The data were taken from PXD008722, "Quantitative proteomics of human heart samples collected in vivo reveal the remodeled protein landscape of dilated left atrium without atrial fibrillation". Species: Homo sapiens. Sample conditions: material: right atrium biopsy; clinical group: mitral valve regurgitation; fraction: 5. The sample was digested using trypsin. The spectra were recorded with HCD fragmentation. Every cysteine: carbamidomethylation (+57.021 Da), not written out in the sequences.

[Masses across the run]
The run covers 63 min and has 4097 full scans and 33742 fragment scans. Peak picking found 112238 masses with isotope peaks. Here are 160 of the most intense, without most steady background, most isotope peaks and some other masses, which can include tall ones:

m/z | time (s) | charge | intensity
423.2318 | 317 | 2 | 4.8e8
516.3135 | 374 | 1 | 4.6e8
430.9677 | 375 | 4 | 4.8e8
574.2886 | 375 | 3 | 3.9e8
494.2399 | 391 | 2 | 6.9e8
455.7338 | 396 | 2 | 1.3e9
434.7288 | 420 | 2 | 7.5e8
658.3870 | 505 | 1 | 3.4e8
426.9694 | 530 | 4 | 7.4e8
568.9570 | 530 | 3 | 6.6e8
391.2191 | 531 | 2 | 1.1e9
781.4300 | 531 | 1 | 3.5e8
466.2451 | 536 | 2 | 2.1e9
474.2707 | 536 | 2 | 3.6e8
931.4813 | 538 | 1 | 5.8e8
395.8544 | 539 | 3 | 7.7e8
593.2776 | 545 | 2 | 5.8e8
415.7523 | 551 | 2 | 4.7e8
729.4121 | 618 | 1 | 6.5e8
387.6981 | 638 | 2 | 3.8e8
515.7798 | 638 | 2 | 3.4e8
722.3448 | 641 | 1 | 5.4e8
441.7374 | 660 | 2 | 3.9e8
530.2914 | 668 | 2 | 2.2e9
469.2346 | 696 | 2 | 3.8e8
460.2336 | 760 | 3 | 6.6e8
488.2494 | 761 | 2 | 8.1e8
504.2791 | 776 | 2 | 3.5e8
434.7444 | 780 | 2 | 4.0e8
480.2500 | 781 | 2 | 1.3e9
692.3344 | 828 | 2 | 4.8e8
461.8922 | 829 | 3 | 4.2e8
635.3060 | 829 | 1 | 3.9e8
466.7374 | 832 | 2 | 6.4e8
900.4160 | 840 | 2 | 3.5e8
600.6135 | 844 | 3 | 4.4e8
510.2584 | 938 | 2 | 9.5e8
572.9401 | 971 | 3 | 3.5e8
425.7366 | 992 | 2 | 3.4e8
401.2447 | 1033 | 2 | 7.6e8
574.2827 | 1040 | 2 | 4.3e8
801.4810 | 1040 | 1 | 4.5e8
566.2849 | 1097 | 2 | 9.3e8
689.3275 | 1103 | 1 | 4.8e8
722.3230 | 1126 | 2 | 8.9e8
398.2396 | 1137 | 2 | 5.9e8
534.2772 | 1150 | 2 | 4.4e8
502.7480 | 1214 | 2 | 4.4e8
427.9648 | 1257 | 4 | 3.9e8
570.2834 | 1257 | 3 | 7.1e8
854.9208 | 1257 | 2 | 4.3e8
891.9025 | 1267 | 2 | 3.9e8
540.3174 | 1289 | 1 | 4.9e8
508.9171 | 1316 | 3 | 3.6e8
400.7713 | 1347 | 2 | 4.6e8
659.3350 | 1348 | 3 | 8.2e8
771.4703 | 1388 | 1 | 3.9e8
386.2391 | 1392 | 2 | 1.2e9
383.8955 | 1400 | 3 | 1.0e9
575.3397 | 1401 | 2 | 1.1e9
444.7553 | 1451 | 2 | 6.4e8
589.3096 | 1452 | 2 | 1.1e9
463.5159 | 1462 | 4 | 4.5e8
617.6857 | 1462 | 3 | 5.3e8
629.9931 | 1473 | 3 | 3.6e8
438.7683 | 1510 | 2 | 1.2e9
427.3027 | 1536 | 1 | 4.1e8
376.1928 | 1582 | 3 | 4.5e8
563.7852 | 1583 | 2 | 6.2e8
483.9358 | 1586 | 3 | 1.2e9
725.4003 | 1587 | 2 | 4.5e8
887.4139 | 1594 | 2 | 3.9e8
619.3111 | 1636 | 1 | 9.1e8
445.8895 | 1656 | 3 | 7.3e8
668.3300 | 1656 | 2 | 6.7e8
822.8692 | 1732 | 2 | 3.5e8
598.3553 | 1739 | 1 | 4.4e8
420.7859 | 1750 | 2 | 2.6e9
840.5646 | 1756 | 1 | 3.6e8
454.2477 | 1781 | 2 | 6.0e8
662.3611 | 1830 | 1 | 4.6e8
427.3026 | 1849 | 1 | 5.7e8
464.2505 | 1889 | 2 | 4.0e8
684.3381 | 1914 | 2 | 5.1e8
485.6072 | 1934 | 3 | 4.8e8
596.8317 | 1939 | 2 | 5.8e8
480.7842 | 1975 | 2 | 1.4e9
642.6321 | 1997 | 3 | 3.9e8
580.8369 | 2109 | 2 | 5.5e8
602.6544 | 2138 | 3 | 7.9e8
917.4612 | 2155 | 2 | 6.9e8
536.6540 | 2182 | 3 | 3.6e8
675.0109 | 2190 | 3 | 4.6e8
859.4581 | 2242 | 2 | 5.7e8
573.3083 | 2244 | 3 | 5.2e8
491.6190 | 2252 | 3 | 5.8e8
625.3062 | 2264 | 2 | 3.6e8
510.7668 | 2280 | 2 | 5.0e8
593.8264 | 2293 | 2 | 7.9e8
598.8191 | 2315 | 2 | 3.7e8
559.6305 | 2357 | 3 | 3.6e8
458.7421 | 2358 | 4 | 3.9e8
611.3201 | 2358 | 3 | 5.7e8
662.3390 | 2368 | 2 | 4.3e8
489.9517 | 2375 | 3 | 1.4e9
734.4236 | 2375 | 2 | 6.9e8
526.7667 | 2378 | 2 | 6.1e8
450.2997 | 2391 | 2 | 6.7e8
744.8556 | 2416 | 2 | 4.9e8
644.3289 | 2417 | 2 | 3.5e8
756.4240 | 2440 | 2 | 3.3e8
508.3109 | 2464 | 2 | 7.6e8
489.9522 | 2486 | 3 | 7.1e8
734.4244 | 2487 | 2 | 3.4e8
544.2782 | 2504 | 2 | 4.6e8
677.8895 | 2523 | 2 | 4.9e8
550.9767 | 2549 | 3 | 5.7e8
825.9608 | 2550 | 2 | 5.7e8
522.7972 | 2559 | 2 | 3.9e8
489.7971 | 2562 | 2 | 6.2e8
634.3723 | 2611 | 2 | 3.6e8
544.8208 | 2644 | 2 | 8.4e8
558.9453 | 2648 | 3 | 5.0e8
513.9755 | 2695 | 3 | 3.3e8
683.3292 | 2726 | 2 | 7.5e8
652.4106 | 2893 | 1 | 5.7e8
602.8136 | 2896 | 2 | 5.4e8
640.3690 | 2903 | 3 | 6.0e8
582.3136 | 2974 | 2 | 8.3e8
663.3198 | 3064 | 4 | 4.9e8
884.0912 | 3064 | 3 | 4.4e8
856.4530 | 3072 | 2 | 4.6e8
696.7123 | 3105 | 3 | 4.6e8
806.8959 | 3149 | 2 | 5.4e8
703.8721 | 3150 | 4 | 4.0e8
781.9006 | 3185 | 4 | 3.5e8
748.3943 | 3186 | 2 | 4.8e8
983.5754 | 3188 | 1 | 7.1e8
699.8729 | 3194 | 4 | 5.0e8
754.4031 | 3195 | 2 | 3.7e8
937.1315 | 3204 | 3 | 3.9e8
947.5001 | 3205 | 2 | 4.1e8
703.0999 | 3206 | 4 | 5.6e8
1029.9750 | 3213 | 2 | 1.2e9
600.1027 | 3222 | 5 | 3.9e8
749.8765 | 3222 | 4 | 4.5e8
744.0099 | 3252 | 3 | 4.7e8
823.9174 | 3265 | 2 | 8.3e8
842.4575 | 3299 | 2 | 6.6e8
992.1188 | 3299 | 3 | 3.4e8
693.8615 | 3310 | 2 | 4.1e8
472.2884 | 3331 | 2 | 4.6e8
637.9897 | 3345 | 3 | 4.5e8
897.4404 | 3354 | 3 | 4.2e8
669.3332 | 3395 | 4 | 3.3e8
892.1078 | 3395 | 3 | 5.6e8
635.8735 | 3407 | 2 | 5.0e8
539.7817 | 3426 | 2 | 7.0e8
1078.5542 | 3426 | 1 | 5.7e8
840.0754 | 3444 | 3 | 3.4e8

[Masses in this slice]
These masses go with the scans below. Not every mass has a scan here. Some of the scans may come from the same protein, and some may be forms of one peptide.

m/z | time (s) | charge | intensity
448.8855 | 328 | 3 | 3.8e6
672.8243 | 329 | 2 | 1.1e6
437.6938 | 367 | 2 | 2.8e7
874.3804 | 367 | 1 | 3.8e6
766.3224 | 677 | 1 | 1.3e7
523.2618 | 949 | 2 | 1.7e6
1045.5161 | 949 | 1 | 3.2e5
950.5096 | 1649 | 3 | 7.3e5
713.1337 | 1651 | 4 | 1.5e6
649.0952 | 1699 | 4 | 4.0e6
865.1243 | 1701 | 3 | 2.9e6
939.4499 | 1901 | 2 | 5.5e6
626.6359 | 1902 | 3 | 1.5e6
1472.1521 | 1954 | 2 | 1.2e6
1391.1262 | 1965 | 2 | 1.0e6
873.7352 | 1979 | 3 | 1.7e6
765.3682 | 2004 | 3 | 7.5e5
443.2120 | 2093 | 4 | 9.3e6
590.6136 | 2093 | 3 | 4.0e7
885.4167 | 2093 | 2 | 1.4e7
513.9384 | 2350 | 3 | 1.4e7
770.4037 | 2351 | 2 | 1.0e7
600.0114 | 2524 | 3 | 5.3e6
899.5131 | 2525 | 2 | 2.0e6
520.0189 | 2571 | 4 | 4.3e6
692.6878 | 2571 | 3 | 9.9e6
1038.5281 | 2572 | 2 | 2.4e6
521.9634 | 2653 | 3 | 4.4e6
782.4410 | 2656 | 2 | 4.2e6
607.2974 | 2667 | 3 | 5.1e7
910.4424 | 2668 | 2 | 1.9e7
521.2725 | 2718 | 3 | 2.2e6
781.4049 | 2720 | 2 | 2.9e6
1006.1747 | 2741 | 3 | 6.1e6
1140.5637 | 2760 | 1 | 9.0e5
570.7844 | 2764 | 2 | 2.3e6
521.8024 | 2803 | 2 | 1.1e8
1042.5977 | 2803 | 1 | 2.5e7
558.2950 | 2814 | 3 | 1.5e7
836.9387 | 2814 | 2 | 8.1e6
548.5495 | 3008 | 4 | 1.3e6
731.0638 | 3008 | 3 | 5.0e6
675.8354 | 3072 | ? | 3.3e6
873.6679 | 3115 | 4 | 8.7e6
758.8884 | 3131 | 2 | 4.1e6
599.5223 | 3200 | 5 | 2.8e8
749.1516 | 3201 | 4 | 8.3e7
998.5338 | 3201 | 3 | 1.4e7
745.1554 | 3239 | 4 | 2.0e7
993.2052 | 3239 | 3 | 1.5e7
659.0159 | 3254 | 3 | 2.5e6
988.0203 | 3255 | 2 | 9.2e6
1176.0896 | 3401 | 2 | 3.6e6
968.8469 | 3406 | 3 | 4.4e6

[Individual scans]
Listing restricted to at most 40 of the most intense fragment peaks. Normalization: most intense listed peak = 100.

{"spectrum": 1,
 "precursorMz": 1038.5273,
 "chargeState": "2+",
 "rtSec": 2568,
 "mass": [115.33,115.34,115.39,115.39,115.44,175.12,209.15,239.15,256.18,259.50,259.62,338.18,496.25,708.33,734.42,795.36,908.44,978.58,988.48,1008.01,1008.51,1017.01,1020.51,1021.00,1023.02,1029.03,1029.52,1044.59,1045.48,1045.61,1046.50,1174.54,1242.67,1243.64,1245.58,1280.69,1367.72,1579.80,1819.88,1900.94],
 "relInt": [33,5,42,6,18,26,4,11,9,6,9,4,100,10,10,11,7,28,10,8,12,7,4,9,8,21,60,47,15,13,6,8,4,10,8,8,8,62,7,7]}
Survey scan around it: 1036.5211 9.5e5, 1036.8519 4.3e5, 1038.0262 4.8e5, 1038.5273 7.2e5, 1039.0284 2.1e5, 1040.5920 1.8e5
Sequences that fit: {"VRFWLQAEHLSPDASYR selected as M+1": 0.99}
Peak identities: [(175.12, "y1"), (338.18, "y2"), (496.25, "y4"), (708.33, "y6"), (795.36, "y7"), (908.44, "y8"), (1174.54, "y10"), (1245.58, "y11"), (1819.88, "y15"), (988.48, "y16++"), (256.18, "b2"), (1280.69, "b10"), (1367.72, "b11"), (1579.80, "b13"), (1900.94, "b16"), (239.15, "b2-NH3"), (1029.03, "parent-H2O++"), (1029.52, "parent-NH3++")]

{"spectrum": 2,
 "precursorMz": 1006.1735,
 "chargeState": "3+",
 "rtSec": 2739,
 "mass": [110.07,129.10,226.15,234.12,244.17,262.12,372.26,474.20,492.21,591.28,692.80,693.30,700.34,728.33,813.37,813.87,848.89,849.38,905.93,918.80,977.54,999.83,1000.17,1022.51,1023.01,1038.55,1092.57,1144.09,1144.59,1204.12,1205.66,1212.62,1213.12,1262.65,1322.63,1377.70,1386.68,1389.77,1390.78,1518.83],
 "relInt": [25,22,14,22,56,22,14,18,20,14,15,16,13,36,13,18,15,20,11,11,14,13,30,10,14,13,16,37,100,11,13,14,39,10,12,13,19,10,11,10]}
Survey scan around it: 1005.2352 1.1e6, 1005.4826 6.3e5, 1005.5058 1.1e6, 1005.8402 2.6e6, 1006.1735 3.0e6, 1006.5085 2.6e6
Sequences that fit: no peptide assigned

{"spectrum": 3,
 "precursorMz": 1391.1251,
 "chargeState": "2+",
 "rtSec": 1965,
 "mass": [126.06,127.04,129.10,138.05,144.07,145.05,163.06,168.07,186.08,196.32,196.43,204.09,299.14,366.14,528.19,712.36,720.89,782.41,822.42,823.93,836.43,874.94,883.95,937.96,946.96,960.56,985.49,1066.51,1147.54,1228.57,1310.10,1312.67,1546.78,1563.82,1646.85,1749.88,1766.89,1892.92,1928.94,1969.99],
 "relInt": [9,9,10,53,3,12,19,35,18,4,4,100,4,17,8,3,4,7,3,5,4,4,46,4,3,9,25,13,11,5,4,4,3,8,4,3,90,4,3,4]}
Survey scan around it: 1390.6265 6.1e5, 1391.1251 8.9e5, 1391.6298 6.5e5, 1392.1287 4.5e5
Sequences that fit: no confident match

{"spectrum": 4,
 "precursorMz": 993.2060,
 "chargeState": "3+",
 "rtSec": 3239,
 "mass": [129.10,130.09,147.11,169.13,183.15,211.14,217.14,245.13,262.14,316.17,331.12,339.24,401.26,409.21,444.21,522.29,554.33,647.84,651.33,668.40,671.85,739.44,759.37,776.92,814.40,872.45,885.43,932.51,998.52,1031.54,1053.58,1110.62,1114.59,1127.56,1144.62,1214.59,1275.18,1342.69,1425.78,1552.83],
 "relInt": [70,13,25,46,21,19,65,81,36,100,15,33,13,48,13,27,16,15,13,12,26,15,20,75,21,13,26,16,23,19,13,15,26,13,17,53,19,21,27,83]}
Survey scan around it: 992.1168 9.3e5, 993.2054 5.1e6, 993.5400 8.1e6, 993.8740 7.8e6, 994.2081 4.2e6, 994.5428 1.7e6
Sequences that fit: {"LMALSNEIKNPTIPLKSELAYEIFDK": 0.99}
Peak identities: [(147.11, "y1"), (262.14, "y2"), (409.21, "y3"), (522.29, "y4"), (651.33, "y5"), (814.40, "y6"), (885.43, "y7"), (998.52, "y8"), (1127.56, "y9"), (1214.59, "y10"), (1342.69, "y11"), (671.85, "y11++"), (1552.83, "y13"), (776.92, "y13++"), (932.51, "y16++"), (1053.58, "y18++"), (1275.18, "y22++"), (245.13, "b2"), (316.17, "b3"), (759.37, "b7"), (872.45, "b8"), (1114.59, "b10"), (1425.78, "b13"), (129.10, "y1-H2O"), (130.09, "y1-NH3"), (647.84, "b12-H2O++"), (217.14, "a2"), (183.15, "internal IP-CO"), (211.14, "internal IP"), (331.12, "internal SNE"), (339.24, "internal PLK"), (444.21, "internal LSNE"), (668.40, "internal PLKSEL")]

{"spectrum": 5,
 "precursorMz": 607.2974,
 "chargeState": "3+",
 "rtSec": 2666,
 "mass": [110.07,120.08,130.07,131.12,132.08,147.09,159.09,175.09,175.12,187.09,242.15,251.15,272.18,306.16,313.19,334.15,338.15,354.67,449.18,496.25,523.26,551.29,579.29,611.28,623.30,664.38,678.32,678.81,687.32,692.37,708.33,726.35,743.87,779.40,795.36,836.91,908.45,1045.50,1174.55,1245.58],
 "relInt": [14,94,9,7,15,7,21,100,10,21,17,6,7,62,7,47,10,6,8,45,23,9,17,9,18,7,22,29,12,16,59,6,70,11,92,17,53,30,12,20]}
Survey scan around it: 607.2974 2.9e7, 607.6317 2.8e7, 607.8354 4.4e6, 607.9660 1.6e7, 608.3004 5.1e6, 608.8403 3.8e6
Sequences that fit: {"FWLQAEHLSPDASYR": 0.99}
Peak identities: [(175.12, "y1"), (496.25, "y4"), (611.28, "y5"), (708.33, "y6"), (354.67, "y6++"), (795.36, "y7"), (908.45, "y8"), (1045.50, "y9"), (523.26, "y9++"), (1174.55, "y10"), (1245.58, "y11"), (623.30, "y11++"), (687.32, "y12++"), (743.87, "y13++"), (836.91, "y14++"), (334.15, "b2"), (678.32, "y12-H2O++"), (678.81, "y12-NH3++"), (306.16, "a2"), (242.15, "internal LQ"), (251.15, "internal HL"), (313.19, "internal LQA"), (338.15, "internal AEH"), (110.07, "Imm-H"), (120.08, "Imm-F"), (159.09, "Imm-W")]

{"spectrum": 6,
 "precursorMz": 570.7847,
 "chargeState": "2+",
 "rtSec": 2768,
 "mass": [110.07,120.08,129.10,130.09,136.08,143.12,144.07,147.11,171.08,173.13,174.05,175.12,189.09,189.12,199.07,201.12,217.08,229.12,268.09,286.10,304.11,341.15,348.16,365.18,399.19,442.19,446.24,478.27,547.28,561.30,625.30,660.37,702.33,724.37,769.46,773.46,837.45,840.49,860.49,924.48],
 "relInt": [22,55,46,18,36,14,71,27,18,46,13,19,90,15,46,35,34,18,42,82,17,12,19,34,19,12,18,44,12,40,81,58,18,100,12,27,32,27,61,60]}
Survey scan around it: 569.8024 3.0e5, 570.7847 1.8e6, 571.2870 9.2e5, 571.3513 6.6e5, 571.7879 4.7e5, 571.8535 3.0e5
Sequences that fit: {"DTSLVM(ox)LW(diox)K": 0.90}
Peak identities: [(147.11, "y1"), (365.18, "y2"), (478.27, "y3"), (625.30, "y4"), (724.37, "y5"), (837.45, "y6"), (924.48, "y7"), (217.08, "b2"), (304.11, "b3"), (129.10, "y1-H2O"), (130.09, "y1-NH3"), (348.16, "y2-NH3"), (561.30, "y4-CH4SO"), (660.37, "y5-CH4SO"), (773.46, "y6-CH4SO"), (860.49, "y7-CH4SO"), (199.07, "b2-H2O"), (286.10, "b3-H2O"), (399.19, "b4-H2O"), (189.09, "a2"), (173.13, "internal SL-CO"), (201.12, "internal SL")]

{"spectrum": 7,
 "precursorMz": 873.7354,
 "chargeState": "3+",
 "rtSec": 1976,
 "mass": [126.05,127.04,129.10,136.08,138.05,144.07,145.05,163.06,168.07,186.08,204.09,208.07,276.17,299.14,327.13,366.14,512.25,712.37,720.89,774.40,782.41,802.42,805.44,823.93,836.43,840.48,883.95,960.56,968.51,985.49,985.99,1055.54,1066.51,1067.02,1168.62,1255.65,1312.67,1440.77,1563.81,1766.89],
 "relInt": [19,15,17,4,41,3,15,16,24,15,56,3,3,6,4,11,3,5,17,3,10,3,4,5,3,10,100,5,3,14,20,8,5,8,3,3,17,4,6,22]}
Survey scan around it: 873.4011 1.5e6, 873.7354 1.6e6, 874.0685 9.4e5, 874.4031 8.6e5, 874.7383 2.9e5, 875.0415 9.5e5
Sequences that fit: {"YYKGSLSYLN(HexNAc2Hex4)VTR selected as M+1": 0.90}
Peak identities: [(276.17, "y2"), (327.13, "b2"), (512.25, "b4"), (712.37, "b6"), (299.14, "a2"), (138.05, "ox HexNAc fragment"), (144.07, "ox HexNAc fragment"), (168.07, "ox HexNAc-2H2O"), (186.08, "ox HexNAc-H2O"), (204.09, "ox HexNAc"), (366.14, "ox HexHexNAc"), (782.41, "Y0++"), (883.95, "Y1++"), (985.49, "Y2++"), (1066.51, "Y3++"), (1563.81, "Y0"), (1766.89, "Y1"), (136.08, "Imm-Y"), (985.99, "Y2++ iso1"), (1067.02, "Y3++ iso1")]

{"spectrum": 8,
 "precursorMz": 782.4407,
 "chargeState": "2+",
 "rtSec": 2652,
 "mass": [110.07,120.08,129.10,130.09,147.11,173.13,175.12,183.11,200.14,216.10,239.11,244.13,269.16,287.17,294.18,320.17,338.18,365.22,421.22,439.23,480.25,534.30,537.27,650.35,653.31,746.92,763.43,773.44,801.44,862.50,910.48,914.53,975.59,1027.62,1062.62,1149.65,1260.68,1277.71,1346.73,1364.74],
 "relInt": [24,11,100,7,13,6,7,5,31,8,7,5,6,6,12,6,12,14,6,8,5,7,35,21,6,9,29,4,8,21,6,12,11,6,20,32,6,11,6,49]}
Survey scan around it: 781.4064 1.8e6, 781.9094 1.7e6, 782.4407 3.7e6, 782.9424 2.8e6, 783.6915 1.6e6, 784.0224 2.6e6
Sequences that fit: {"AKSQSSLVLIGDAFK": 0.99}
Peak identities: [(147.11, "y1"), (294.18, "y2"), (365.22, "y3"), (480.25, "y4"), (537.27, "y5"), (650.35, "y6"), (763.43, "y7"), (862.50, "y8"), (975.59, "y9"), (1062.62, "y10"), (1149.65, "y11"), (1277.71, "y12"), (1364.74, "y13"), (746.92, "y14++"), (200.14, "b2"), (287.17, "b3"), (801.44, "b8"), (914.53, "b9"), (1027.62, "b10"), (129.10, "y1-H2O"), (130.09, "y1-NH3"), (1260.68, "y12-NH3"), (1346.73, "y13-H2O"), (183.11, "b2-NH3"), (269.16, "b3-H2O"), (534.30, "b11-NH3++"), (773.44, "parent-H2O++"), (216.10, "internal SQ"), (120.08, "Imm-F")]

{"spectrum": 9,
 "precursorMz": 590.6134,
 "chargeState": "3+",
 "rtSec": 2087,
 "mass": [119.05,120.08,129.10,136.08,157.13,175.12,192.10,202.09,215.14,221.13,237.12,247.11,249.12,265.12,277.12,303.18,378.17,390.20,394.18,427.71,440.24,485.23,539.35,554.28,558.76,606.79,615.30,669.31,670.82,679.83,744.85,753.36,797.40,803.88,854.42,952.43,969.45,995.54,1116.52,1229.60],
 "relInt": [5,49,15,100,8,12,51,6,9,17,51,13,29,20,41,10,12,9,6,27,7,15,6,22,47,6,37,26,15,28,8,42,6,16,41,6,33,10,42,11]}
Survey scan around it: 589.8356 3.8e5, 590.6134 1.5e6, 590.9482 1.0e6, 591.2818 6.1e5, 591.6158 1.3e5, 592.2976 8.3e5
Sequences that fit: {"YTFEIFDGKDNHQR": 0.99}
Peak identities: [(175.12, "y1"), (303.18, "y2"), (440.24, "y3"), (554.28, "y4"), (669.31, "y5"), (797.40, "y6"), (854.42, "y7"), (427.71, "y7++"), (969.45, "y8"), (485.23, "y8++"), (1116.52, "y9"), (558.76, "y9++"), (1229.60, "y10"), (615.30, "y10++"), (679.83, "y11++"), (753.36, "y12++"), (803.88, "y13++"), (265.12, "b2"), (390.20, "y6-H2O++"), (606.79, "y10-NH3++"), (670.82, "y11-H2O++"), (744.85, "y12-NH3++"), (247.11, "b2-H2O"), (394.18, "b3-H2O"), (237.12, "a2"), (221.13, "internal TF-CO"), (249.12, "internal TF"), (277.12, "internal FE"), (378.17, "internal TFE"), (120.08, "Imm-F"), (136.08, "Imm-Y")]

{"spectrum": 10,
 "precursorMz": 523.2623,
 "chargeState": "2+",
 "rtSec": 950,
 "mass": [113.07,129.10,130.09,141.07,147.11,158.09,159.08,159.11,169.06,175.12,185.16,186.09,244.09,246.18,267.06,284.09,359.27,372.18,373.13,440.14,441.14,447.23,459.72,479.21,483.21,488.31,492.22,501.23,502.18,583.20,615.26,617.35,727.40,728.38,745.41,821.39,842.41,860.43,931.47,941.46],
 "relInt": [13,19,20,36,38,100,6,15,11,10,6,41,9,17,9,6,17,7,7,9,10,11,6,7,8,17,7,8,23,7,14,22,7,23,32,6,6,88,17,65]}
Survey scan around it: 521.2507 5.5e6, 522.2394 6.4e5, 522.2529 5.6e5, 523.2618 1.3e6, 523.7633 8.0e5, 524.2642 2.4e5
Sequences that fit: {"NADQEELVK": 0.99}
Peak identities: [(147.11, "y1"), (246.18, "y2"), (359.27, "y3"), (488.31, "y4"), (617.35, "y5"), (745.41, "y6"), (860.43, "y7"), (931.47, "y8"), (186.09, "b2"), (129.10, "y1-H2O"), (130.09, "y1-NH3"), (727.40, "y6-H2O"), (728.38, "y6-NH3"), (169.06, "b2-NH3"), (284.09, "b3-NH3"), (158.09, "a2"), (244.09, "internal DQ"), (372.18, "internal EEL"), (373.13, "internal DQE"), (502.18, "internal DQEE")]

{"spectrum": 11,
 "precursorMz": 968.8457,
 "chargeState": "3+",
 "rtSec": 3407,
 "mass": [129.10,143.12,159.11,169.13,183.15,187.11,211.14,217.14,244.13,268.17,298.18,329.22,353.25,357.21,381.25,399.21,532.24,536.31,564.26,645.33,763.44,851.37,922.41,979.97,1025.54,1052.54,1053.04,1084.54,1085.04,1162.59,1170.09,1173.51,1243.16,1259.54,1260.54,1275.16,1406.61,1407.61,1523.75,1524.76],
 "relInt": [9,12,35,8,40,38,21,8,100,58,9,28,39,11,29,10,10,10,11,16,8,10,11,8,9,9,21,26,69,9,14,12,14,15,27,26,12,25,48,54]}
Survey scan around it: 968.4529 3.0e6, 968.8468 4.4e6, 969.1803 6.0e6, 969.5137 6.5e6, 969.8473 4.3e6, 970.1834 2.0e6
Sequences that fit: {"SVGLPIGLPLSSM(ox)IPYTHFDVQFLEK": 0.90}
Peak identities: [(536.31, "y4"), (763.44, "y6"), (1162.59, "y9"), (1523.75, "y12"), (1084.54, "y18++"), (187.11, "b2"), (244.13, "b3"), (357.21, "b4"), (129.10, "y1-H2O"), (1052.54, "y18-CH4SO++"), (159.11, "a2"), (329.22, "a4"), (268.17, "internal GLP"), (298.18, "internal PLS"), (381.25, "internal GLPI"), (532.24, "internal PLSSM(ox)"), (645.33, "internal PLSSM(ox)I"), (1053.04, "y18-CH4SO++ iso1"), (1524.76, "y12 iso1")]
Further peaks fit a co-eluting peptide: LMATLFSSYATADTGDSGK (2+, m/z 968.45): y6 564.26, y9 851.37, y10 922.41, y13 1259.54, y14 1406.61

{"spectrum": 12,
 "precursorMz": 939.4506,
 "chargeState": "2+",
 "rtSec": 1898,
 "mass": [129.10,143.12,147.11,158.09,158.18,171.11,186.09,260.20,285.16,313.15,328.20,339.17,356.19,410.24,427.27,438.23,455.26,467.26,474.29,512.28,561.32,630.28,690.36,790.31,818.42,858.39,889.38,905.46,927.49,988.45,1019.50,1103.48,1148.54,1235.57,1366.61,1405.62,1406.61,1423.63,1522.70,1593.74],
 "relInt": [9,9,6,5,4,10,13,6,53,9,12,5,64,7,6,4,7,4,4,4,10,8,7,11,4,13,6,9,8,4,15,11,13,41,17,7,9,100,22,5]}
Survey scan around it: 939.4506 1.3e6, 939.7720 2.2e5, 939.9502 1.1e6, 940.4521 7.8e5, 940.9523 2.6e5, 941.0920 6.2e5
Sequences that fit: {"AVNAVGMSENSQESDVIK": 0.99}
Peak identities: [(147.11, "y1"), (260.20, "y2"), (474.29, "y4"), (561.32, "y5"), (690.36, "y6"), (818.42, "y7"), (905.46, "y8"), (1019.50, "y9"), (1148.54, "y10"), (1235.57, "y11"), (1366.61, "y12"), (1423.63, "y13"), (1522.70, "y14"), (1593.74, "y15"), (171.11, "b2"), (285.16, "b3"), (356.19, "b4"), (455.26, "b5"), (512.28, "b6"), (129.10, "y1-H2O"), (1405.62, "y13-H2O"), (1406.61, "y13-NH3"), (339.17, "b4-NH3"), (438.23, "b5-NH3"), (143.12, "a2"), (328.20, "a4"), (427.27, "a5"), (158.09, "internal NA-CO"), (186.09, "internal NA")]

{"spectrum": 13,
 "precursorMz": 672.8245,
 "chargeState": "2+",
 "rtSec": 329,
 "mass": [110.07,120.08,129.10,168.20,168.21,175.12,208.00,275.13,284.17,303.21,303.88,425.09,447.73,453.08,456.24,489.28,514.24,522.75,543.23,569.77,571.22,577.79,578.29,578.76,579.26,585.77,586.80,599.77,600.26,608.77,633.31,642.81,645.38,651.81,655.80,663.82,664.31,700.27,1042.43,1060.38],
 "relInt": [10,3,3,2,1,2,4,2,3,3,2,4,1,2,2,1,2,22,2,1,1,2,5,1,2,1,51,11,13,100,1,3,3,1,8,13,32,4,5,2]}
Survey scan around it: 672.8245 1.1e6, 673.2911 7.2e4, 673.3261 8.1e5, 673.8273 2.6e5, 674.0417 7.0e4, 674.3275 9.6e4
Sequences that fit: {"GDFNHERGERK": 0.99}
Peak identities: [(303.21, "y2"), (489.28, "y4"), (645.38, "y5"), (456.24, "y7++"), (586.80, "y9++"), (571.22, "b5"), (700.27, "b6"), (1042.43, "b9"), (599.77, "b10++"), (129.10, "y1-H2O"), (447.73, "y7-NH3++"), (577.79, "y9-H2O++"), (578.29, "y9-NH3++"), (543.23, "a5"), (663.82, "parent-H2O++"), (664.31, "parent-NH3++"), (110.07, "Imm-H"), (120.08, "Imm-F")]

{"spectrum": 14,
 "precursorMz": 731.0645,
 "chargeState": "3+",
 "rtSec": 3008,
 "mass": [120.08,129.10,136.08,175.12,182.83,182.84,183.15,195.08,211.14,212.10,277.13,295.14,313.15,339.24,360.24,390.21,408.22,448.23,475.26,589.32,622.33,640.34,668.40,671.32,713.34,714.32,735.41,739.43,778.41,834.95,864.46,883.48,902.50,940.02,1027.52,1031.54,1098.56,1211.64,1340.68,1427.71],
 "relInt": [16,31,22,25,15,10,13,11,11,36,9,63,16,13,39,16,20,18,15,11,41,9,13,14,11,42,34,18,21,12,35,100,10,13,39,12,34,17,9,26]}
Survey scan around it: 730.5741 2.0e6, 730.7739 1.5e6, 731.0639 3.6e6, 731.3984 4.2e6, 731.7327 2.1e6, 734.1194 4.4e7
Sequences that fit: {"NPTIPLKSELAYEIFDKGR": 0.99}
Peak identities: [(175.12, "y1"), (360.24, "y3"), (475.26, "y4"), (622.33, "y5"), (735.41, "y6"), (864.46, "y7"), (1027.52, "y8"), (1098.56, "y9"), (1211.64, "y10"), (1340.68, "y11"), (1427.71, "y12"), (778.41, "y13++"), (834.95, "y14++"), (883.48, "y15++"), (940.02, "y16++"), (212.10, "b2"), (313.15, "b3"), (195.08, "b2-NH3"), (295.14, "b3-H2O"), (408.22, "b4-H2O"), (183.15, "internal IP-CO"), (211.14, "internal IP"), (339.24, "internal PLK"), (668.40, "internal PLKSEL"), (120.08, "Imm-F"), (136.08, "Imm-Y")]

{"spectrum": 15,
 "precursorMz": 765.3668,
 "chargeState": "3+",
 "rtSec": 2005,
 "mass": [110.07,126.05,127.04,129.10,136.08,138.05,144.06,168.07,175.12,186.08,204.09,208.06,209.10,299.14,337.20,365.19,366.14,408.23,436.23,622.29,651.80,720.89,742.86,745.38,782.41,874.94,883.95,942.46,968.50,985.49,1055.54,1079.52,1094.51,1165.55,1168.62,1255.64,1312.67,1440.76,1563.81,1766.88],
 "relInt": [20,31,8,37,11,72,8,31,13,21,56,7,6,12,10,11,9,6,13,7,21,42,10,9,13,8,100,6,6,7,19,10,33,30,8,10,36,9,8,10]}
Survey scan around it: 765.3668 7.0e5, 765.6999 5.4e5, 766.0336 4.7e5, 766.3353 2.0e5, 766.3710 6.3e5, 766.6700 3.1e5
Sequences that fit: no reliable match

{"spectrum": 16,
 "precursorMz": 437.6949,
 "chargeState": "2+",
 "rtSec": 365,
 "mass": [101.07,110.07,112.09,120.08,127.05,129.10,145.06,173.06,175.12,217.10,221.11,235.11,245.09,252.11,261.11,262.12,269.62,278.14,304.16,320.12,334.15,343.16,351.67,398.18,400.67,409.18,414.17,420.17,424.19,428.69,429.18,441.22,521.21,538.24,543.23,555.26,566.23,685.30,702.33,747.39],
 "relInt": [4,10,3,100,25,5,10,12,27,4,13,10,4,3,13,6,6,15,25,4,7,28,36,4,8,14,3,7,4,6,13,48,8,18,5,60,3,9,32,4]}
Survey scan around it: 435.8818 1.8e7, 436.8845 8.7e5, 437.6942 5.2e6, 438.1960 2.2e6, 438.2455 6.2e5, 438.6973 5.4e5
Sequences that fit: {"GDFNHER": 0.99}
Peak identities: [(175.12, "y1"), (304.16, "y2"), (441.22, "y3"), (555.26, "y4"), (278.14, "y4++"), (702.33, "y5"), (351.67, "y5++"), (409.18, "y6++"), (173.06, "b2"), (320.12, "b3"), (424.19, "y3-NH3"), (538.24, "y4-NH3"), (269.62, "y4-NH3++"), (685.30, "y5-NH3"), (343.16, "y5-NH3++"), (400.67, "y6-NH3++"), (145.06, "a2"), (428.69, "parent-H2O++"), (429.18, "parent-NH3++"), (252.11, "internal NH"), (262.12, "internal FN"), (110.07, "Imm-H"), (112.09, "Imm-R-NH3"), (120.08, "Imm-F")]

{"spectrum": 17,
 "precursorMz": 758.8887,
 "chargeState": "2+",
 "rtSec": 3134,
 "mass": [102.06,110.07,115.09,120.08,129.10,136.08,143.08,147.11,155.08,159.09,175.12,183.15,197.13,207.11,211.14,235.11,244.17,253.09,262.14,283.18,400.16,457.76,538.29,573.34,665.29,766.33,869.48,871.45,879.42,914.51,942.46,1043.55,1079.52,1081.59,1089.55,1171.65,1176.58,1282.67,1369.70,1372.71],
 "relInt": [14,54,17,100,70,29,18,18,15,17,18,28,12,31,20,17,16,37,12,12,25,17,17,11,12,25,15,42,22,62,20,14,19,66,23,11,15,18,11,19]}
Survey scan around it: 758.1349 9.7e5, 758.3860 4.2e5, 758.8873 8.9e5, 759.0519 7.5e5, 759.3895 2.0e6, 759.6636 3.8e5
Sequences that fit: {"FSGGSPILGYYLDK": 0.99}
Peak identities: [(147.11, "y1"), (262.14, "y2"), (538.29, "y4"), (871.45, "y7"), (1081.59, "y9"), (1282.67, "y12"), (1369.70, "y13"), (235.11, "b2"), (129.10, "y1-H2O"), (207.11, "a2"), (120.08, "Imm-F"), (136.08, "Imm-Y")]

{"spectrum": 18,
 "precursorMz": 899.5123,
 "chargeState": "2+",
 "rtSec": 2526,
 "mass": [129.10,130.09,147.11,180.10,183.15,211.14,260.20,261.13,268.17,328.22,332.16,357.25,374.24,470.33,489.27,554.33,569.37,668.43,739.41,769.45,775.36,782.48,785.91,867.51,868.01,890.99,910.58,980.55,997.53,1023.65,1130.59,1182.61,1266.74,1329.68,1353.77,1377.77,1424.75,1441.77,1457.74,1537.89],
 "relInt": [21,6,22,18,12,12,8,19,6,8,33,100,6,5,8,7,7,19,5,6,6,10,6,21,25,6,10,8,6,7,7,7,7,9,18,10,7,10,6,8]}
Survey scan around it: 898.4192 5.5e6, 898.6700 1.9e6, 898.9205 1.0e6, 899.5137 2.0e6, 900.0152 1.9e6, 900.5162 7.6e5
Sequences that fit: {"LM(ox)ALSNEIKNPTIPLK": 0.99}
Peak identities: [(147.11, "y1"), (260.20, "y2"), (357.25, "y3"), (470.33, "y4"), (668.43, "y6"), (782.48, "y7"), (910.58, "y8"), (1023.65, "y9"), (1266.74, "y11"), (1353.77, "y12"), (1537.89, "y14"), (769.45, "y14++"), (261.13, "b2"), (332.16, "b3"), (775.36, "b7"), (1130.59, "b10"), (1441.77, "b13"), (129.10, "y1-H2O"), (130.09, "y1-NH3"), (268.17, "b3-CH4SO"), (1377.77, "b13-CH4SO"), (1424.75, "b13-NH3"), (867.51, "parent-CH4SO++"), (890.99, "parent-NH3++"), (183.15, "internal IP-CO"), (211.14, "internal IP"), (868.01, "parent-CH4SO++ iso1")]

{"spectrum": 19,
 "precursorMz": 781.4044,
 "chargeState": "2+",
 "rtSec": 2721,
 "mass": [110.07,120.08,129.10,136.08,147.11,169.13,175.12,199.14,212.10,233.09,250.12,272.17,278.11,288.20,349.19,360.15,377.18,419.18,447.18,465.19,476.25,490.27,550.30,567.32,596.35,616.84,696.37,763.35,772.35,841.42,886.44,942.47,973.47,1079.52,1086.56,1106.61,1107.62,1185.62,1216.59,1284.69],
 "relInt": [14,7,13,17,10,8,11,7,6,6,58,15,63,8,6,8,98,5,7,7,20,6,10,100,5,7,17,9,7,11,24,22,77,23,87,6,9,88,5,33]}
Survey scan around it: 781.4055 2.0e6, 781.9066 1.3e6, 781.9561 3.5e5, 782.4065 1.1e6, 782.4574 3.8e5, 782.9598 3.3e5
Sequences that fit: {"NYVVLSW(kyn)EPPTPR": 0.90}
Peak identities: [(175.12, "y1"), (272.17, "y2"), (567.32, "y5"), (696.37, "y6"), (886.44, "y7"), (973.47, "y8"), (1086.56, "y9"), (1185.62, "y10"), (1284.69, "y11"), (278.11, "b2"), (377.18, "b3"), (476.25, "b4"), (550.30, "y5-NH3"), (360.15, "b3-NH3"), (250.12, "a2"), (349.19, "a3"), (199.14, "internal VV"), (490.27, "internal VLSW(kyn)"), (136.08, "Imm-Y")]

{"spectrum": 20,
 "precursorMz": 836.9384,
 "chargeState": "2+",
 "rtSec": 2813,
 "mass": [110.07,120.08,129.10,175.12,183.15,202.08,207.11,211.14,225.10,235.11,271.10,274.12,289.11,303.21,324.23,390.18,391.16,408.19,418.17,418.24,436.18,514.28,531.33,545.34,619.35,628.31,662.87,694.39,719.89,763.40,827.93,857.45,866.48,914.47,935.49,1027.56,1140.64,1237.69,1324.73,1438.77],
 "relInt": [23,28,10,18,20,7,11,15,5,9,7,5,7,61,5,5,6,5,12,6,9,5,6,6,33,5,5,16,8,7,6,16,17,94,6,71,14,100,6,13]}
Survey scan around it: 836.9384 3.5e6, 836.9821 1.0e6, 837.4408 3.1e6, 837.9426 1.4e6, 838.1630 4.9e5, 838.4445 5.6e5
Compared with scan 17, this peptide measures about 156.10 Da heavier. Shared peaks include scan 17's b2. Shifted by that mass: scan 17's y1 to 303.21 (y2 here), y2 to 418.24 (y3 here), y4 to 694.39 (y5 here), y7 to 1027.56 (y8 here), y9 to 1237.69 (y10 here).
Sequences that fit: {"FSGGSPILGYYLDKR": 0.99}
Peak identities: [(175.12, "y1"), (303.21, "y2"), (418.24, "y3"), (531.33, "y4"), (694.39, "y5"), (857.45, "y6"), (914.47, "y7"), (1027.56, "y8"), (514.28, "y8++"), (1140.64, "y9"), (1237.69, "y10"), (619.35, "y10++"), (1324.73, "y11"), (662.87, "y11++"), (1438.77, "y13"), (719.89, "y13++"), (763.40, "y14++"), (235.11, "b2"), (436.18, "b5"), (274.12, "b3-H2O"), (418.17, "b5-H2O"), (628.31, "b7-H2O"), (207.11, "a2"), (408.19, "a5"), (827.93, "parent-H2O++"), (183.15, "internal PI-CO"), (202.08, "internal SGG"), (211.14, "internal PI"), (289.11, "internal SGGS"), (324.23, "internal PIL"), (120.08, "Imm-F")]

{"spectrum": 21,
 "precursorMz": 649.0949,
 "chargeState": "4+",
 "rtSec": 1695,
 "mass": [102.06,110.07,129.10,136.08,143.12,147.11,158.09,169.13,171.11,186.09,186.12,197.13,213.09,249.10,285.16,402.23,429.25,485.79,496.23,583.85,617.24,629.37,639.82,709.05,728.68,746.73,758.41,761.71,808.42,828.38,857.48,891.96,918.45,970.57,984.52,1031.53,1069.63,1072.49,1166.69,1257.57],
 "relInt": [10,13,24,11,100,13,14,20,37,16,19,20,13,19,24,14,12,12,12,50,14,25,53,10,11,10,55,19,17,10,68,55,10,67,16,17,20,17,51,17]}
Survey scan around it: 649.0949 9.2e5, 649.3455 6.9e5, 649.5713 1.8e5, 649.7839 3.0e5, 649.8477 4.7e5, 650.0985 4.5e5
Sequences that fit: {"AVNANGVGKPSDTSEPVLVEARPGTK": 0.99}
Peak identities: [(147.11, "y1"), (402.23, "y4"), (629.37, "y6"), (758.41, "y7"), (857.48, "y8"), (429.25, "y8++"), (970.57, "y9"), (485.79, "y9++"), (1069.63, "y10"), (1166.69, "y11"), (583.85, "y11++"), (891.96, "y17++"), (984.52, "y19++"), (746.73, "y22+++"), (808.42, "y24+++"), (171.11, "b2"), (285.16, "b3"), (129.10, "y1-H2O"), (143.12, "a2"), (158.09, "internal NA-CO"), (169.13, "internal PV-CO"), (186.09, "internal NA"), (186.12, "internal GK"), (197.13, "internal PV"), (617.24, "internal PSDTSE"), (102.06, "Imm-E")]

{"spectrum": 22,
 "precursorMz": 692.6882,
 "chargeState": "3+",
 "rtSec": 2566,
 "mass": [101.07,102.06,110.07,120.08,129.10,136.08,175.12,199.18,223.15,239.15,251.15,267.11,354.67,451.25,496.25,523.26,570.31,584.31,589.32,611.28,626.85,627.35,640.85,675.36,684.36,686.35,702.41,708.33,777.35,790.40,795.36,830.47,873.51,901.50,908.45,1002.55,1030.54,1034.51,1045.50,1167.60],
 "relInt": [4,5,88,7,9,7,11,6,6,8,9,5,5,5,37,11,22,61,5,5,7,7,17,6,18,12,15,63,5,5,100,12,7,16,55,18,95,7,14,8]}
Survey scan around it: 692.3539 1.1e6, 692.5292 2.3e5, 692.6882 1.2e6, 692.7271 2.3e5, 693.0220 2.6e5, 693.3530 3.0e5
Sequences that fit: {"VRFWLQAEHLSPDASYR selected as M+1": 0.99}
Peak identities: [(175.12, "y1"), (496.25, "y4"), (611.28, "y5"), (708.33, "y6"), (354.67, "y6++"), (795.36, "y7"), (908.45, "y8"), (1045.50, "y9"), (523.26, "y9++"), (589.32, "b4"), (702.41, "b5"), (830.47, "b6"), (901.50, "b7"), (451.25, "b7++"), (1030.54, "b8"), (1167.60, "b9"), (584.31, "b9++"), (640.85, "b10++"), (684.36, "b11++"), (790.40, "b13++"), (777.35, "y7-H2O"), (239.15, "b2-NH3"), (120.08, "b2-NH3++"), (675.36, "b11-H2O++"), (873.51, "a7"), (1002.55, "a8"), (686.35, "parent-H2O+++"), (223.15, "internal HL-CO"), (251.15, "internal HL"), (267.11, "internal EH"), (101.07, "Imm-Q"), (102.06, "Imm-E"), (110.07, "Imm-H"), (136.08, "Imm-Y")]

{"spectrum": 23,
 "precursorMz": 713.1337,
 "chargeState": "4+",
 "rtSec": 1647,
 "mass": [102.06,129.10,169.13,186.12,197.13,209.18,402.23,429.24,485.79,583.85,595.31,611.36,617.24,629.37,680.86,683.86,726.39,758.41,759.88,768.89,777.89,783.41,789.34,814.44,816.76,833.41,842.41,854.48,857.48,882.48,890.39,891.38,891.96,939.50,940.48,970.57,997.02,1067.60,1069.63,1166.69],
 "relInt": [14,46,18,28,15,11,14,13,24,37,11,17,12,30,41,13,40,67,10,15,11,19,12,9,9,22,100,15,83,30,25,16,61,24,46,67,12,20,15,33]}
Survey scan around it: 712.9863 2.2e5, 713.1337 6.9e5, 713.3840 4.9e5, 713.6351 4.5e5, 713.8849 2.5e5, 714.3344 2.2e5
Against scan 21, the neutral mass is about 256.16 Da heavier. Shared peaks include scan 21's y8, y8++, y9, y9++, y10, y11, y11++ and y17++.
Sequences that fit: {"VRAVNAN(deam)GVGKPSDTSEPVLVEARPGTK": 0.95}
Peak identities: [(402.23, "y4"), (629.37, "y6"), (758.41, "y7"), (857.48, "y8"), (429.24, "y8++"), (970.57, "y9"), (485.79, "y9++"), (1069.63, "y10"), (1166.69, "y11"), (583.85, "y11++"), (891.96, "y17++"), (611.36, "b6"), (726.39, "b7"), (783.41, "b8"), (882.48, "b9"), (939.50, "b10"), (1067.60, "b11"), (683.86, "b14++"), (777.89, "b16++"), (842.41, "b17++"), (940.48, "b19++"), (997.02, "b20++"), (816.76, "b24+++"), (129.10, "y1-H2O"), (768.89, "b16-H2O++"), (833.41, "b17-H2O++"), (854.48, "a9"), (169.13, "internal PV-CO"), (186.12, "internal GK"), (197.13, "internal PV"), (617.24, "internal PSDTSE"), (102.06, "Imm-E")]

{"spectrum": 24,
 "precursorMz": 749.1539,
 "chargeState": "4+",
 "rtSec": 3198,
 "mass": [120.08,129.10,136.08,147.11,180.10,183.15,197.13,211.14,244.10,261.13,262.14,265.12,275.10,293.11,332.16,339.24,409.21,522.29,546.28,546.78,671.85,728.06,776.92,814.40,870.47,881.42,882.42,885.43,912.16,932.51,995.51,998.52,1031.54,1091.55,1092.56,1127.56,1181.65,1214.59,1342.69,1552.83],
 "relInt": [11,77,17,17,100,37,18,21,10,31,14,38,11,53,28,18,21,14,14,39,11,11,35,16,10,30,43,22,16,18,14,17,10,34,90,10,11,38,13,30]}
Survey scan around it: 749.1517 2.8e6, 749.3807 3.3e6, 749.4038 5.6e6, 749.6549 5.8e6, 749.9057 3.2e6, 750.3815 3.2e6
Against scan 4, this peptide measures about 15.99 Da heavier. Recurring here: that scan's y8, y9, y10, y11, y11++, y13, y13++ and y16++. Moved by the same mass: scan 4's b2 to 261.13, b3 to 332.16.
Sequences that fit: {"LM(ox)ALSNEIKNPTIPLKSELAYEIFDK": 0.99}
Peak identities: [(147.11, "y1"), (262.14, "y2"), (409.21, "y3"), (522.29, "y4"), (814.40, "y6"), (885.43, "y7"), (998.52, "y8"), (1127.56, "y9"), (1214.59, "y10"), (1342.69, "y11"), (671.85, "y11++"), (1552.83, "y13"), (776.92, "y13++"), (932.51, "y16++"), (261.13, "b2"), (332.16, "b3"), (129.10, "y1-H2O"), (197.13, "b2-CH4SO"), (339.24, "internal PLK"), (120.08, "Imm-F"), (136.08, "Imm-Y")]

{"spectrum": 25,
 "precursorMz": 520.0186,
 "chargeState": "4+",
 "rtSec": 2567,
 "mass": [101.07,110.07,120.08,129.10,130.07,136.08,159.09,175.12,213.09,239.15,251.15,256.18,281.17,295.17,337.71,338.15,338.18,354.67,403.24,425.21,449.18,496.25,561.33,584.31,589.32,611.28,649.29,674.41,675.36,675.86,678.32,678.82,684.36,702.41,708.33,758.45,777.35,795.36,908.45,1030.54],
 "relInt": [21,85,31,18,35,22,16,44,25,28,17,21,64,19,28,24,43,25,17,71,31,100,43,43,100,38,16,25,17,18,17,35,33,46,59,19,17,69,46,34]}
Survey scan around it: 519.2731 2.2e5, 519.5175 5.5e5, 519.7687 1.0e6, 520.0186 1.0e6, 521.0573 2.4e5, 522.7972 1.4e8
Sequences that fit: {"VRFWLQAEHLSPDASYR selected as M+2": 0.99}
Peak identities: [(175.12, "y1"), (338.18, "y2"), (425.21, "y3"), (496.25, "y4"), (611.28, "y5"), (708.33, "y6"), (354.67, "y6++"), (795.36, "y7"), (908.45, "y8"), (256.18, "b2"), (403.24, "b3"), (589.32, "b4"), (295.17, "b4++"), (702.41, "b5"), (1030.54, "b8"), (584.31, "b9++"), (684.36, "b11++"), (777.35, "y7-H2O"), (678.32, "y12-H2O++"), (678.82, "y12-NH3++"), (239.15, "b2-NH3"), (120.08, "b2-NH3++"), (675.36, "b11-H2O++"), (561.33, "a4"), (674.41, "a5"), (213.09, "internal PD"), (251.15, "internal HL"), (338.15, "internal AEH"), (101.07, "Imm-Q"), (110.07, "Imm-H"), (136.08, "Imm-Y"), (159.09, "Imm-W"), (675.86, "b11-H2O++ iso1")]

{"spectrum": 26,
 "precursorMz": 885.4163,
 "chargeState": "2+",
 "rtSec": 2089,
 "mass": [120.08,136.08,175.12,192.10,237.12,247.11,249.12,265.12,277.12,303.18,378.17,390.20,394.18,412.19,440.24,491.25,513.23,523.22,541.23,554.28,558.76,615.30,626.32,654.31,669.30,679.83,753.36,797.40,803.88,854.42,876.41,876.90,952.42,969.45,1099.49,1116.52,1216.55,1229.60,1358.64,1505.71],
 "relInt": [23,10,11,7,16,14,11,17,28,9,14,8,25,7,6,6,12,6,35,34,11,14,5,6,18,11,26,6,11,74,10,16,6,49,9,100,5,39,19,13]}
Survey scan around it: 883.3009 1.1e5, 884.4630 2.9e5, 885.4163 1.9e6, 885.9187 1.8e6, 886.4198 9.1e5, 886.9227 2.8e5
Same neutral mass as scan 9, in a different charge state and at about the same time. Shared peaks include that scan's y8, y9, y9++, y10, y10++, y11++, y12++ and y13++.
Sequences that fit: {"YTFEIFDGKDNHQR": 0.99}
Peak identities: [(175.12, "y1"), (303.18, "y2"), (440.24, "y3"), (554.28, "y4"), (669.30, "y5"), (797.40, "y6"), (854.42, "y7"), (969.45, "y8"), (1116.52, "y9"), (558.76, "y9++"), (1229.60, "y10"), (615.30, "y10++"), (1358.64, "y11"), (679.83, "y11++"), (1505.71, "y12"), (753.36, "y12++"), (803.88, "y13++"), (265.12, "b2"), (412.19, "b3"), (541.23, "b4"), (654.31, "b5"), (1216.55, "b10"), (952.42, "y8-NH3"), (1099.49, "y9-NH3"), (247.11, "b2-H2O"), (394.18, "b3-H2O"), (523.22, "b4-H2O"), (237.12, "a2"), (513.23, "a4"), (626.32, "a5"), (876.41, "parent-H2O++"), (876.90, "parent-NH3++"), (249.12, "internal TF"), (277.12, "internal FE"), (378.17, "internal TFE"), (390.20, "internal FEI"), (491.25, "internal TFEI"), (120.08, "Imm-F"), (136.08, "Imm-Y")]

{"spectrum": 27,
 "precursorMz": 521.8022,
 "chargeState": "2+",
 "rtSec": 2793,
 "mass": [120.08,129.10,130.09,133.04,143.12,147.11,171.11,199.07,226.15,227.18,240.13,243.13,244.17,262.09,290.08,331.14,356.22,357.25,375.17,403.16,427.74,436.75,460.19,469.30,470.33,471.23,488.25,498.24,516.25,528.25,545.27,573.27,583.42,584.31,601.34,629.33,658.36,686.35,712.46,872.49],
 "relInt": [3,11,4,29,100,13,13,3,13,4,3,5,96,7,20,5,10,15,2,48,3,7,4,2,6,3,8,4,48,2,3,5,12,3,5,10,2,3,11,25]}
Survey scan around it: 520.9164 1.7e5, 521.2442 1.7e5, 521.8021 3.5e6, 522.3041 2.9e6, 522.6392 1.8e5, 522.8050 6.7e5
Sequences that fit: {"GICELLIPK": 0.99}
Peak identities: [(147.11, "y1"), (244.17, "y2"), (357.25, "y3"), (470.33, "y4"), (583.42, "y5"), (712.46, "y6"), (872.49, "y7"), (436.75, "y7++"), (171.11, "b2"), (331.14, "b3"), (460.19, "b4"), (573.27, "b5"), (686.35, "b6"), (129.10, "y1-H2O"), (130.09, "y1-NH3"), (226.15, "y2-H2O"), (427.74, "y7-H2O++"), (143.12, "a2"), (545.27, "a5"), (658.36, "a6"), (227.18, "internal LL"), (243.13, "internal EL"), (262.09, "internal CE-CO"), (290.08, "internal CE"), (356.22, "internal ELL"), (403.16, "internal ICE"), (469.30, "internal ELLI"), (516.25, "internal ICEL"), (133.04, "Imm-C(cam)")]

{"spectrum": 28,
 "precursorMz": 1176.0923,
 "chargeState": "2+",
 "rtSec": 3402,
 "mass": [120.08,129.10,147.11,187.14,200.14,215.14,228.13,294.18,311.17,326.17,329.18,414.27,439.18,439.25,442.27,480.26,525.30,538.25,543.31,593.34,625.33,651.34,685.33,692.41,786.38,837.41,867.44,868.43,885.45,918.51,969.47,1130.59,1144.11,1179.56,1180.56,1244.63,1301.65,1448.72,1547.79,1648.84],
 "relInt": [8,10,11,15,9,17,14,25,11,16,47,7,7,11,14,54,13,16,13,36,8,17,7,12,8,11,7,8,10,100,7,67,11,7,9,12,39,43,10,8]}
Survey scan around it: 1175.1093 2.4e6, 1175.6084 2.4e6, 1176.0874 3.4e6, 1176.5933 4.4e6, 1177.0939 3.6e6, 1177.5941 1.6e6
Sequences that fit: {"TLNLTCTVFGNPDPEVIWFK": 0.99}
Peak identities: [(147.11, "y1"), (294.18, "y2"), (480.26, "y3"), (593.34, "y4"), (692.41, "y5"), (918.51, "y7"), (1130.59, "y9"), (1244.63, "y10"), (1301.65, "y11"), (651.34, "y11++"), (1448.72, "y12"), (1547.79, "y13"), (1648.84, "y14"), (215.14, "b2"), (329.18, "b3"), (442.27, "b4"), (543.31, "b5"), (129.10, "y1-H2O"), (311.17, "b3-H2O"), (525.30, "b5-H2O"), (685.33, "b6-H2O"), (786.38, "b7-H2O"), (885.45, "b8-H2O"), (187.14, "a2"), (414.27, "a4"), (200.14, "internal LN-CO"), (228.13, "internal LN"), (326.17, "internal PEV"), (439.18, "internal PDPE"), (439.25, "internal PEVI"), (538.25, "internal PDPEV"), (625.33, "internal PEVIW"), (120.08, "Imm-F")]

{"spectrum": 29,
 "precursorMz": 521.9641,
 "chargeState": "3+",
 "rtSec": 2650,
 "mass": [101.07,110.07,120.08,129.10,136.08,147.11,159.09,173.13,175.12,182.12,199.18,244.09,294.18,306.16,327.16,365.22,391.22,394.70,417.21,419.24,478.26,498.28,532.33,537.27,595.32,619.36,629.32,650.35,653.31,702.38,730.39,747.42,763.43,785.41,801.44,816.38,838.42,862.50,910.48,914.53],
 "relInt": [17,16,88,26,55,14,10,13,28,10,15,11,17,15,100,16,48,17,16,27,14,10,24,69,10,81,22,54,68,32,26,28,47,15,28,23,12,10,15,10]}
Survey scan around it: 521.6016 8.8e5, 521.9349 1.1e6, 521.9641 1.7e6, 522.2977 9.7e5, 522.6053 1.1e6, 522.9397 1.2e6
Same neutral mass as scan 8, at another charge and at about the same time. Shared peaks include scan 8's b9, y1, y2, y3, y5, y6, y7 and y8.
Sequences that fit: {"AKSQSSLVLIGDAFK": 0.99}
Peak identities: [(147.11, "y1"), (294.18, "y2"), (365.22, "y3"), (537.27, "y5"), (650.35, "y6"), (763.43, "y7"), (862.50, "y8"), (498.28, "y14+++"), (702.38, "b7"), (801.44, "b8"), (914.53, "b9"), (129.10, "y1-H2O"), (244.09, "internal GDA"), (101.07, "Imm-Q"), (120.08, "Imm-F")]

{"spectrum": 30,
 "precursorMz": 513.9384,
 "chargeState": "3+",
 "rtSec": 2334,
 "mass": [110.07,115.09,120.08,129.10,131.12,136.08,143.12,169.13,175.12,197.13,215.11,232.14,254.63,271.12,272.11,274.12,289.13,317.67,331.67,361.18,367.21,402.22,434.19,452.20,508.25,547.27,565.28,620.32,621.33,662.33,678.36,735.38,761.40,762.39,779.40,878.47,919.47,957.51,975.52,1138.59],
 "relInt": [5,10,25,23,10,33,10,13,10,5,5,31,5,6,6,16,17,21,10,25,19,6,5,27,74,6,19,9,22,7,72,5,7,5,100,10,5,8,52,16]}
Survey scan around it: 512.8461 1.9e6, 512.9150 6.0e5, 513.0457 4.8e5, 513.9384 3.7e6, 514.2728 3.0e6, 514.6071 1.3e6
Sequences that fit: {"ICKYPVTGLFEGR": 0.99}
Peak identities: [(175.12, "y1"), (232.14, "y2"), (361.18, "y3"), (508.25, "y4"), (254.63, "y4++"), (621.33, "y5"), (678.36, "y6"), (779.40, "y7"), (878.47, "y8"), (975.52, "y9"), (1138.59, "y10"), (274.12, "b2"), (402.22, "b3"), (565.28, "b4"), (662.33, "b5"), (331.67, "b5++"), (761.40, "b6"), (919.47, "b8"), (215.11, "y2-NH3"), (957.51, "y9-H2O"), (547.27, "b4-H2O"), (169.13, "internal PV-CO"), (197.13, "internal PV"), (289.13, "internal CK"), (452.20, "internal CKY"), (120.08, "Imm-F"), (136.08, "Imm-Y")]

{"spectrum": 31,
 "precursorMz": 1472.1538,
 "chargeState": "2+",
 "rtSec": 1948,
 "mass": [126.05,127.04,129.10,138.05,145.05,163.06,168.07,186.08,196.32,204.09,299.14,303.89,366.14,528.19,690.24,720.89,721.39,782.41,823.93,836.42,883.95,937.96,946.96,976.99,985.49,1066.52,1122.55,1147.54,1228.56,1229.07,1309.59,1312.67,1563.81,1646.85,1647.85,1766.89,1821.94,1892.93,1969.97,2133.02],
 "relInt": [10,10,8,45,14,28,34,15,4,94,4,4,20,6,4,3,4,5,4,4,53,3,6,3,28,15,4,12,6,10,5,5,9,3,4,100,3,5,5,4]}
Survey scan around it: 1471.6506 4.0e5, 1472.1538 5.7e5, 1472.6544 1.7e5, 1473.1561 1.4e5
Sequences that fit: unknown

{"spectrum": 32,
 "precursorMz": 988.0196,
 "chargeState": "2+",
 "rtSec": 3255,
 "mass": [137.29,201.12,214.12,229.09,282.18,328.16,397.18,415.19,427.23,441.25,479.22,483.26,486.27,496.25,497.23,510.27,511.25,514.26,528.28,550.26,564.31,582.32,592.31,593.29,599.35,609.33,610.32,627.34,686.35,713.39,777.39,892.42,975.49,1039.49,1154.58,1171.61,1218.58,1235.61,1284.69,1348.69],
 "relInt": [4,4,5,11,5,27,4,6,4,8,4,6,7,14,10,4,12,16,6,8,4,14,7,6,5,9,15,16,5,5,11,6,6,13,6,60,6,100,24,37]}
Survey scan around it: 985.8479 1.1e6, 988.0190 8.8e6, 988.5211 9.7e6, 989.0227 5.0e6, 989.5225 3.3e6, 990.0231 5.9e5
Sequences that fit: {"ISVNNVLPVFDNLM(ox)QQK": 0.99}
Peak identities: [(550.26, "y4"), (777.39, "y6"), (892.42, "y7"), (1039.49, "y8"), (1235.61, "y10"), (1348.69, "y11"), (201.12, "b2"), (528.28, "b5"), (627.34, "b6"), (486.27, "y4-CH4SO"), (713.39, "y6-CH4SO"), (975.49, "y8-CH4SO"), (1171.61, "y10-CH4SO"), (1218.58, "y10-NH3"), (1284.69, "y11-CH4SO"), (282.18, "b3-H2O"), (510.27, "b5-H2O"), (511.25, "b5-NH3"), (609.33, "b6-H2O"), (610.32, "b6-NH3"), (599.35, "a6"), (214.12, "internal VN"), (229.09, "internal NN"), (328.16, "internal VNN"), (415.19, "internal SVNN"), (427.23, "internal VNNV"), (441.25, "internal NNVL"), (686.35, "internal PVFDNL")]

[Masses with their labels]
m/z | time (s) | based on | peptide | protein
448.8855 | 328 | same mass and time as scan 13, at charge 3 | GDFNHERGERK | ATP1B1
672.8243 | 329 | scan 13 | GDFNHERGERK | ATP1B1
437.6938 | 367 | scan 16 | GDFNHER | ATP1B1
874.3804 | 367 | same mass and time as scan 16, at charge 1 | GDFNHER | ATP1B1
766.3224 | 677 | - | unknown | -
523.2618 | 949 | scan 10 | NADQEELVK | COL6A3
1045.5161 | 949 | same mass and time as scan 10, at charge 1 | NADQEELVK | COL6A3
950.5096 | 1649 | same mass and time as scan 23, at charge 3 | VRAVNAN(deam)GVGKPSDTSEPVLVEARPGTK | MYOM2
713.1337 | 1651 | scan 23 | VRAVNAN(deam)GVGKPSDTSEPVLVEARPGTK | MYOM2
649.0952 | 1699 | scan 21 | AVNANGVGKPSDTSEPVLVEARPGTK | MYOM2
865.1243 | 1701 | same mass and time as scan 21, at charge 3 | AVNANGVGKPSDTSEPVLVEARPGTK | MYOM2
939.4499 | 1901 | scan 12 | AVNAVGMSENSQESDVIK | MYOM2
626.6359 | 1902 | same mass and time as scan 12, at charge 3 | AVNAVGMSENSQESDVIK | MYOM2
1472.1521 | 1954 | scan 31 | unknown | -
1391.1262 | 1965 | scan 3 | unknown | -
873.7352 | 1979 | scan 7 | YYKGSLSYLN(HexNAc2Hex4)VTR selected as M+1 | CTSD
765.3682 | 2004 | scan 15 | unknown | -
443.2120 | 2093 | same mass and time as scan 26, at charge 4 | YTFEIFDGKDNHQR | MYOM2
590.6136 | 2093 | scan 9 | YTFEIFDGKDNHQR | MYOM2
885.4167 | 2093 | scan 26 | YTFEIFDGKDNHQR | MYOM2
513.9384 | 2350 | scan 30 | ICKYPVTGLFEGR | MYOM2
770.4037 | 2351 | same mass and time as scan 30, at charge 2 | ICKYPVTGLFEGR | MYOM2
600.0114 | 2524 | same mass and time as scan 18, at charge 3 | LM(ox)ALSNEIKNPTIPLK | MYOM2
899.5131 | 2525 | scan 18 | LM(ox)ALSNEIKNPTIPLK | MYOM2
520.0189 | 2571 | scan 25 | VRFWLQAEHLSPDASYR selected as M+2 | MYOM2
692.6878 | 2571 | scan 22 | VRFWLQAEHLSPDASYR selected as M+1 | MYOM2
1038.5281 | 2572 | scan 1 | VRFWLQAEHLSPDASYR selected as M+1 | MYOM2
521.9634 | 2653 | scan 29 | AKSQSSLVLIGDAFK | MYOM2
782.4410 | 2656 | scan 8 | AKSQSSLVLIGDAFK | MYOM2
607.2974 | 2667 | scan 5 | FWLQAEHLSPDASYR | MYOM2
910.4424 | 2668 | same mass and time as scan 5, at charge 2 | FWLQAEHLSPDASYR | MYOM2
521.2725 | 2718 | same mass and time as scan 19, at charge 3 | NYVVLSW(kyn)EPPTPR | MYOM2
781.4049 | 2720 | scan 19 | NYVVLSW(kyn)EPPTPR | MYOM2
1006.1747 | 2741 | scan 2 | unknown | -
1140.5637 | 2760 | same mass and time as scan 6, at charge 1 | DTSLVM(ox)LW(diox)K | MYOM2
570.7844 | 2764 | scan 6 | DTSLVM(ox)LW(diox)K | MYOM2
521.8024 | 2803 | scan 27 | GICELLIPK | MYOM2
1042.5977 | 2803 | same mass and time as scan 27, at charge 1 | GICELLIPK | MYOM2
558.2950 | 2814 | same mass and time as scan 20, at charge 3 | FSGGSPILGYYLDKR | MYOM2
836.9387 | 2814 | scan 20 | FSGGSPILGYYLDKR | MYOM2
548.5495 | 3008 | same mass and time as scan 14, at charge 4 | NPTIPLKSELAYEIFDKGR | MYOM2
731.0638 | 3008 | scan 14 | NPTIPLKSELAYEIFDKGR | MYOM2
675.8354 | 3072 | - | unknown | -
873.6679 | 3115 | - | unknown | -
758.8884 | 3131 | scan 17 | FSGGSPILGYYLDK | MYOM2
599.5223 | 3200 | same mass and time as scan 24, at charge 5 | LM(ox)ALSNEIKNPTIPLKSELAYEIFDK | MYOM2
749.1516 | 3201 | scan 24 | LM(ox)ALSNEIKNPTIPLKSELAYEIFDK | MYOM2
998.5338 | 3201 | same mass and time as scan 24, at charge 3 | LM(ox)ALSNEIKNPTIPLKSELAYEIFDK | MYOM2
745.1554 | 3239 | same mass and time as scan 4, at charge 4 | LMALSNEIKNPTIPLKSELAYEIFDK | MYOM2
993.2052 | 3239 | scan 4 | LMALSNEIKNPTIPLKSELAYEIFDK | MYOM2
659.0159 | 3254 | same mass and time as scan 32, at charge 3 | ISVNNVLPVFDNLM(ox)QQK | CTSD
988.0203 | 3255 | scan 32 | ISVNNVLPVFDNLM(ox)QQK | CTSD
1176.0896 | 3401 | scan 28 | TLNLTCTVFGNPDPEVIWFK | MYOM2
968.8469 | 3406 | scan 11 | SVGLPIGLPLSSM(ox)IPYTHFDVQFLEK | MYOM2

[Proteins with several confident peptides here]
- Scans 1, 4, 5, 6, 8, 9, 11, 12, 14, 17, 18, 19, 20, 21, 22, 23, 24, 25, 26, 27, 28, 29 and 30: 18 peptides of Myomesin-2 (MYOM2, P54296). These scans cover residues 258-283, 439-451, 525-537, 686-703, 736-750, 826-834, 887-914, 1004-1048, 1097-1111, 1181-1189, 1301-1314 and 1361-1380 of its 1465 residues.
- Scans 7 and 32: 2 peptides of Cathepsin D (CTSD, P07339). These scans cover residues 206-222 and 254-266 of its 412 residues.
- Scans 13 and 16: 2 peptides of Sodium/potassium-transporting ATPase subunit beta-1 (ATP1B1, P05026). These scans cover residues 137-147 of its 303 residues.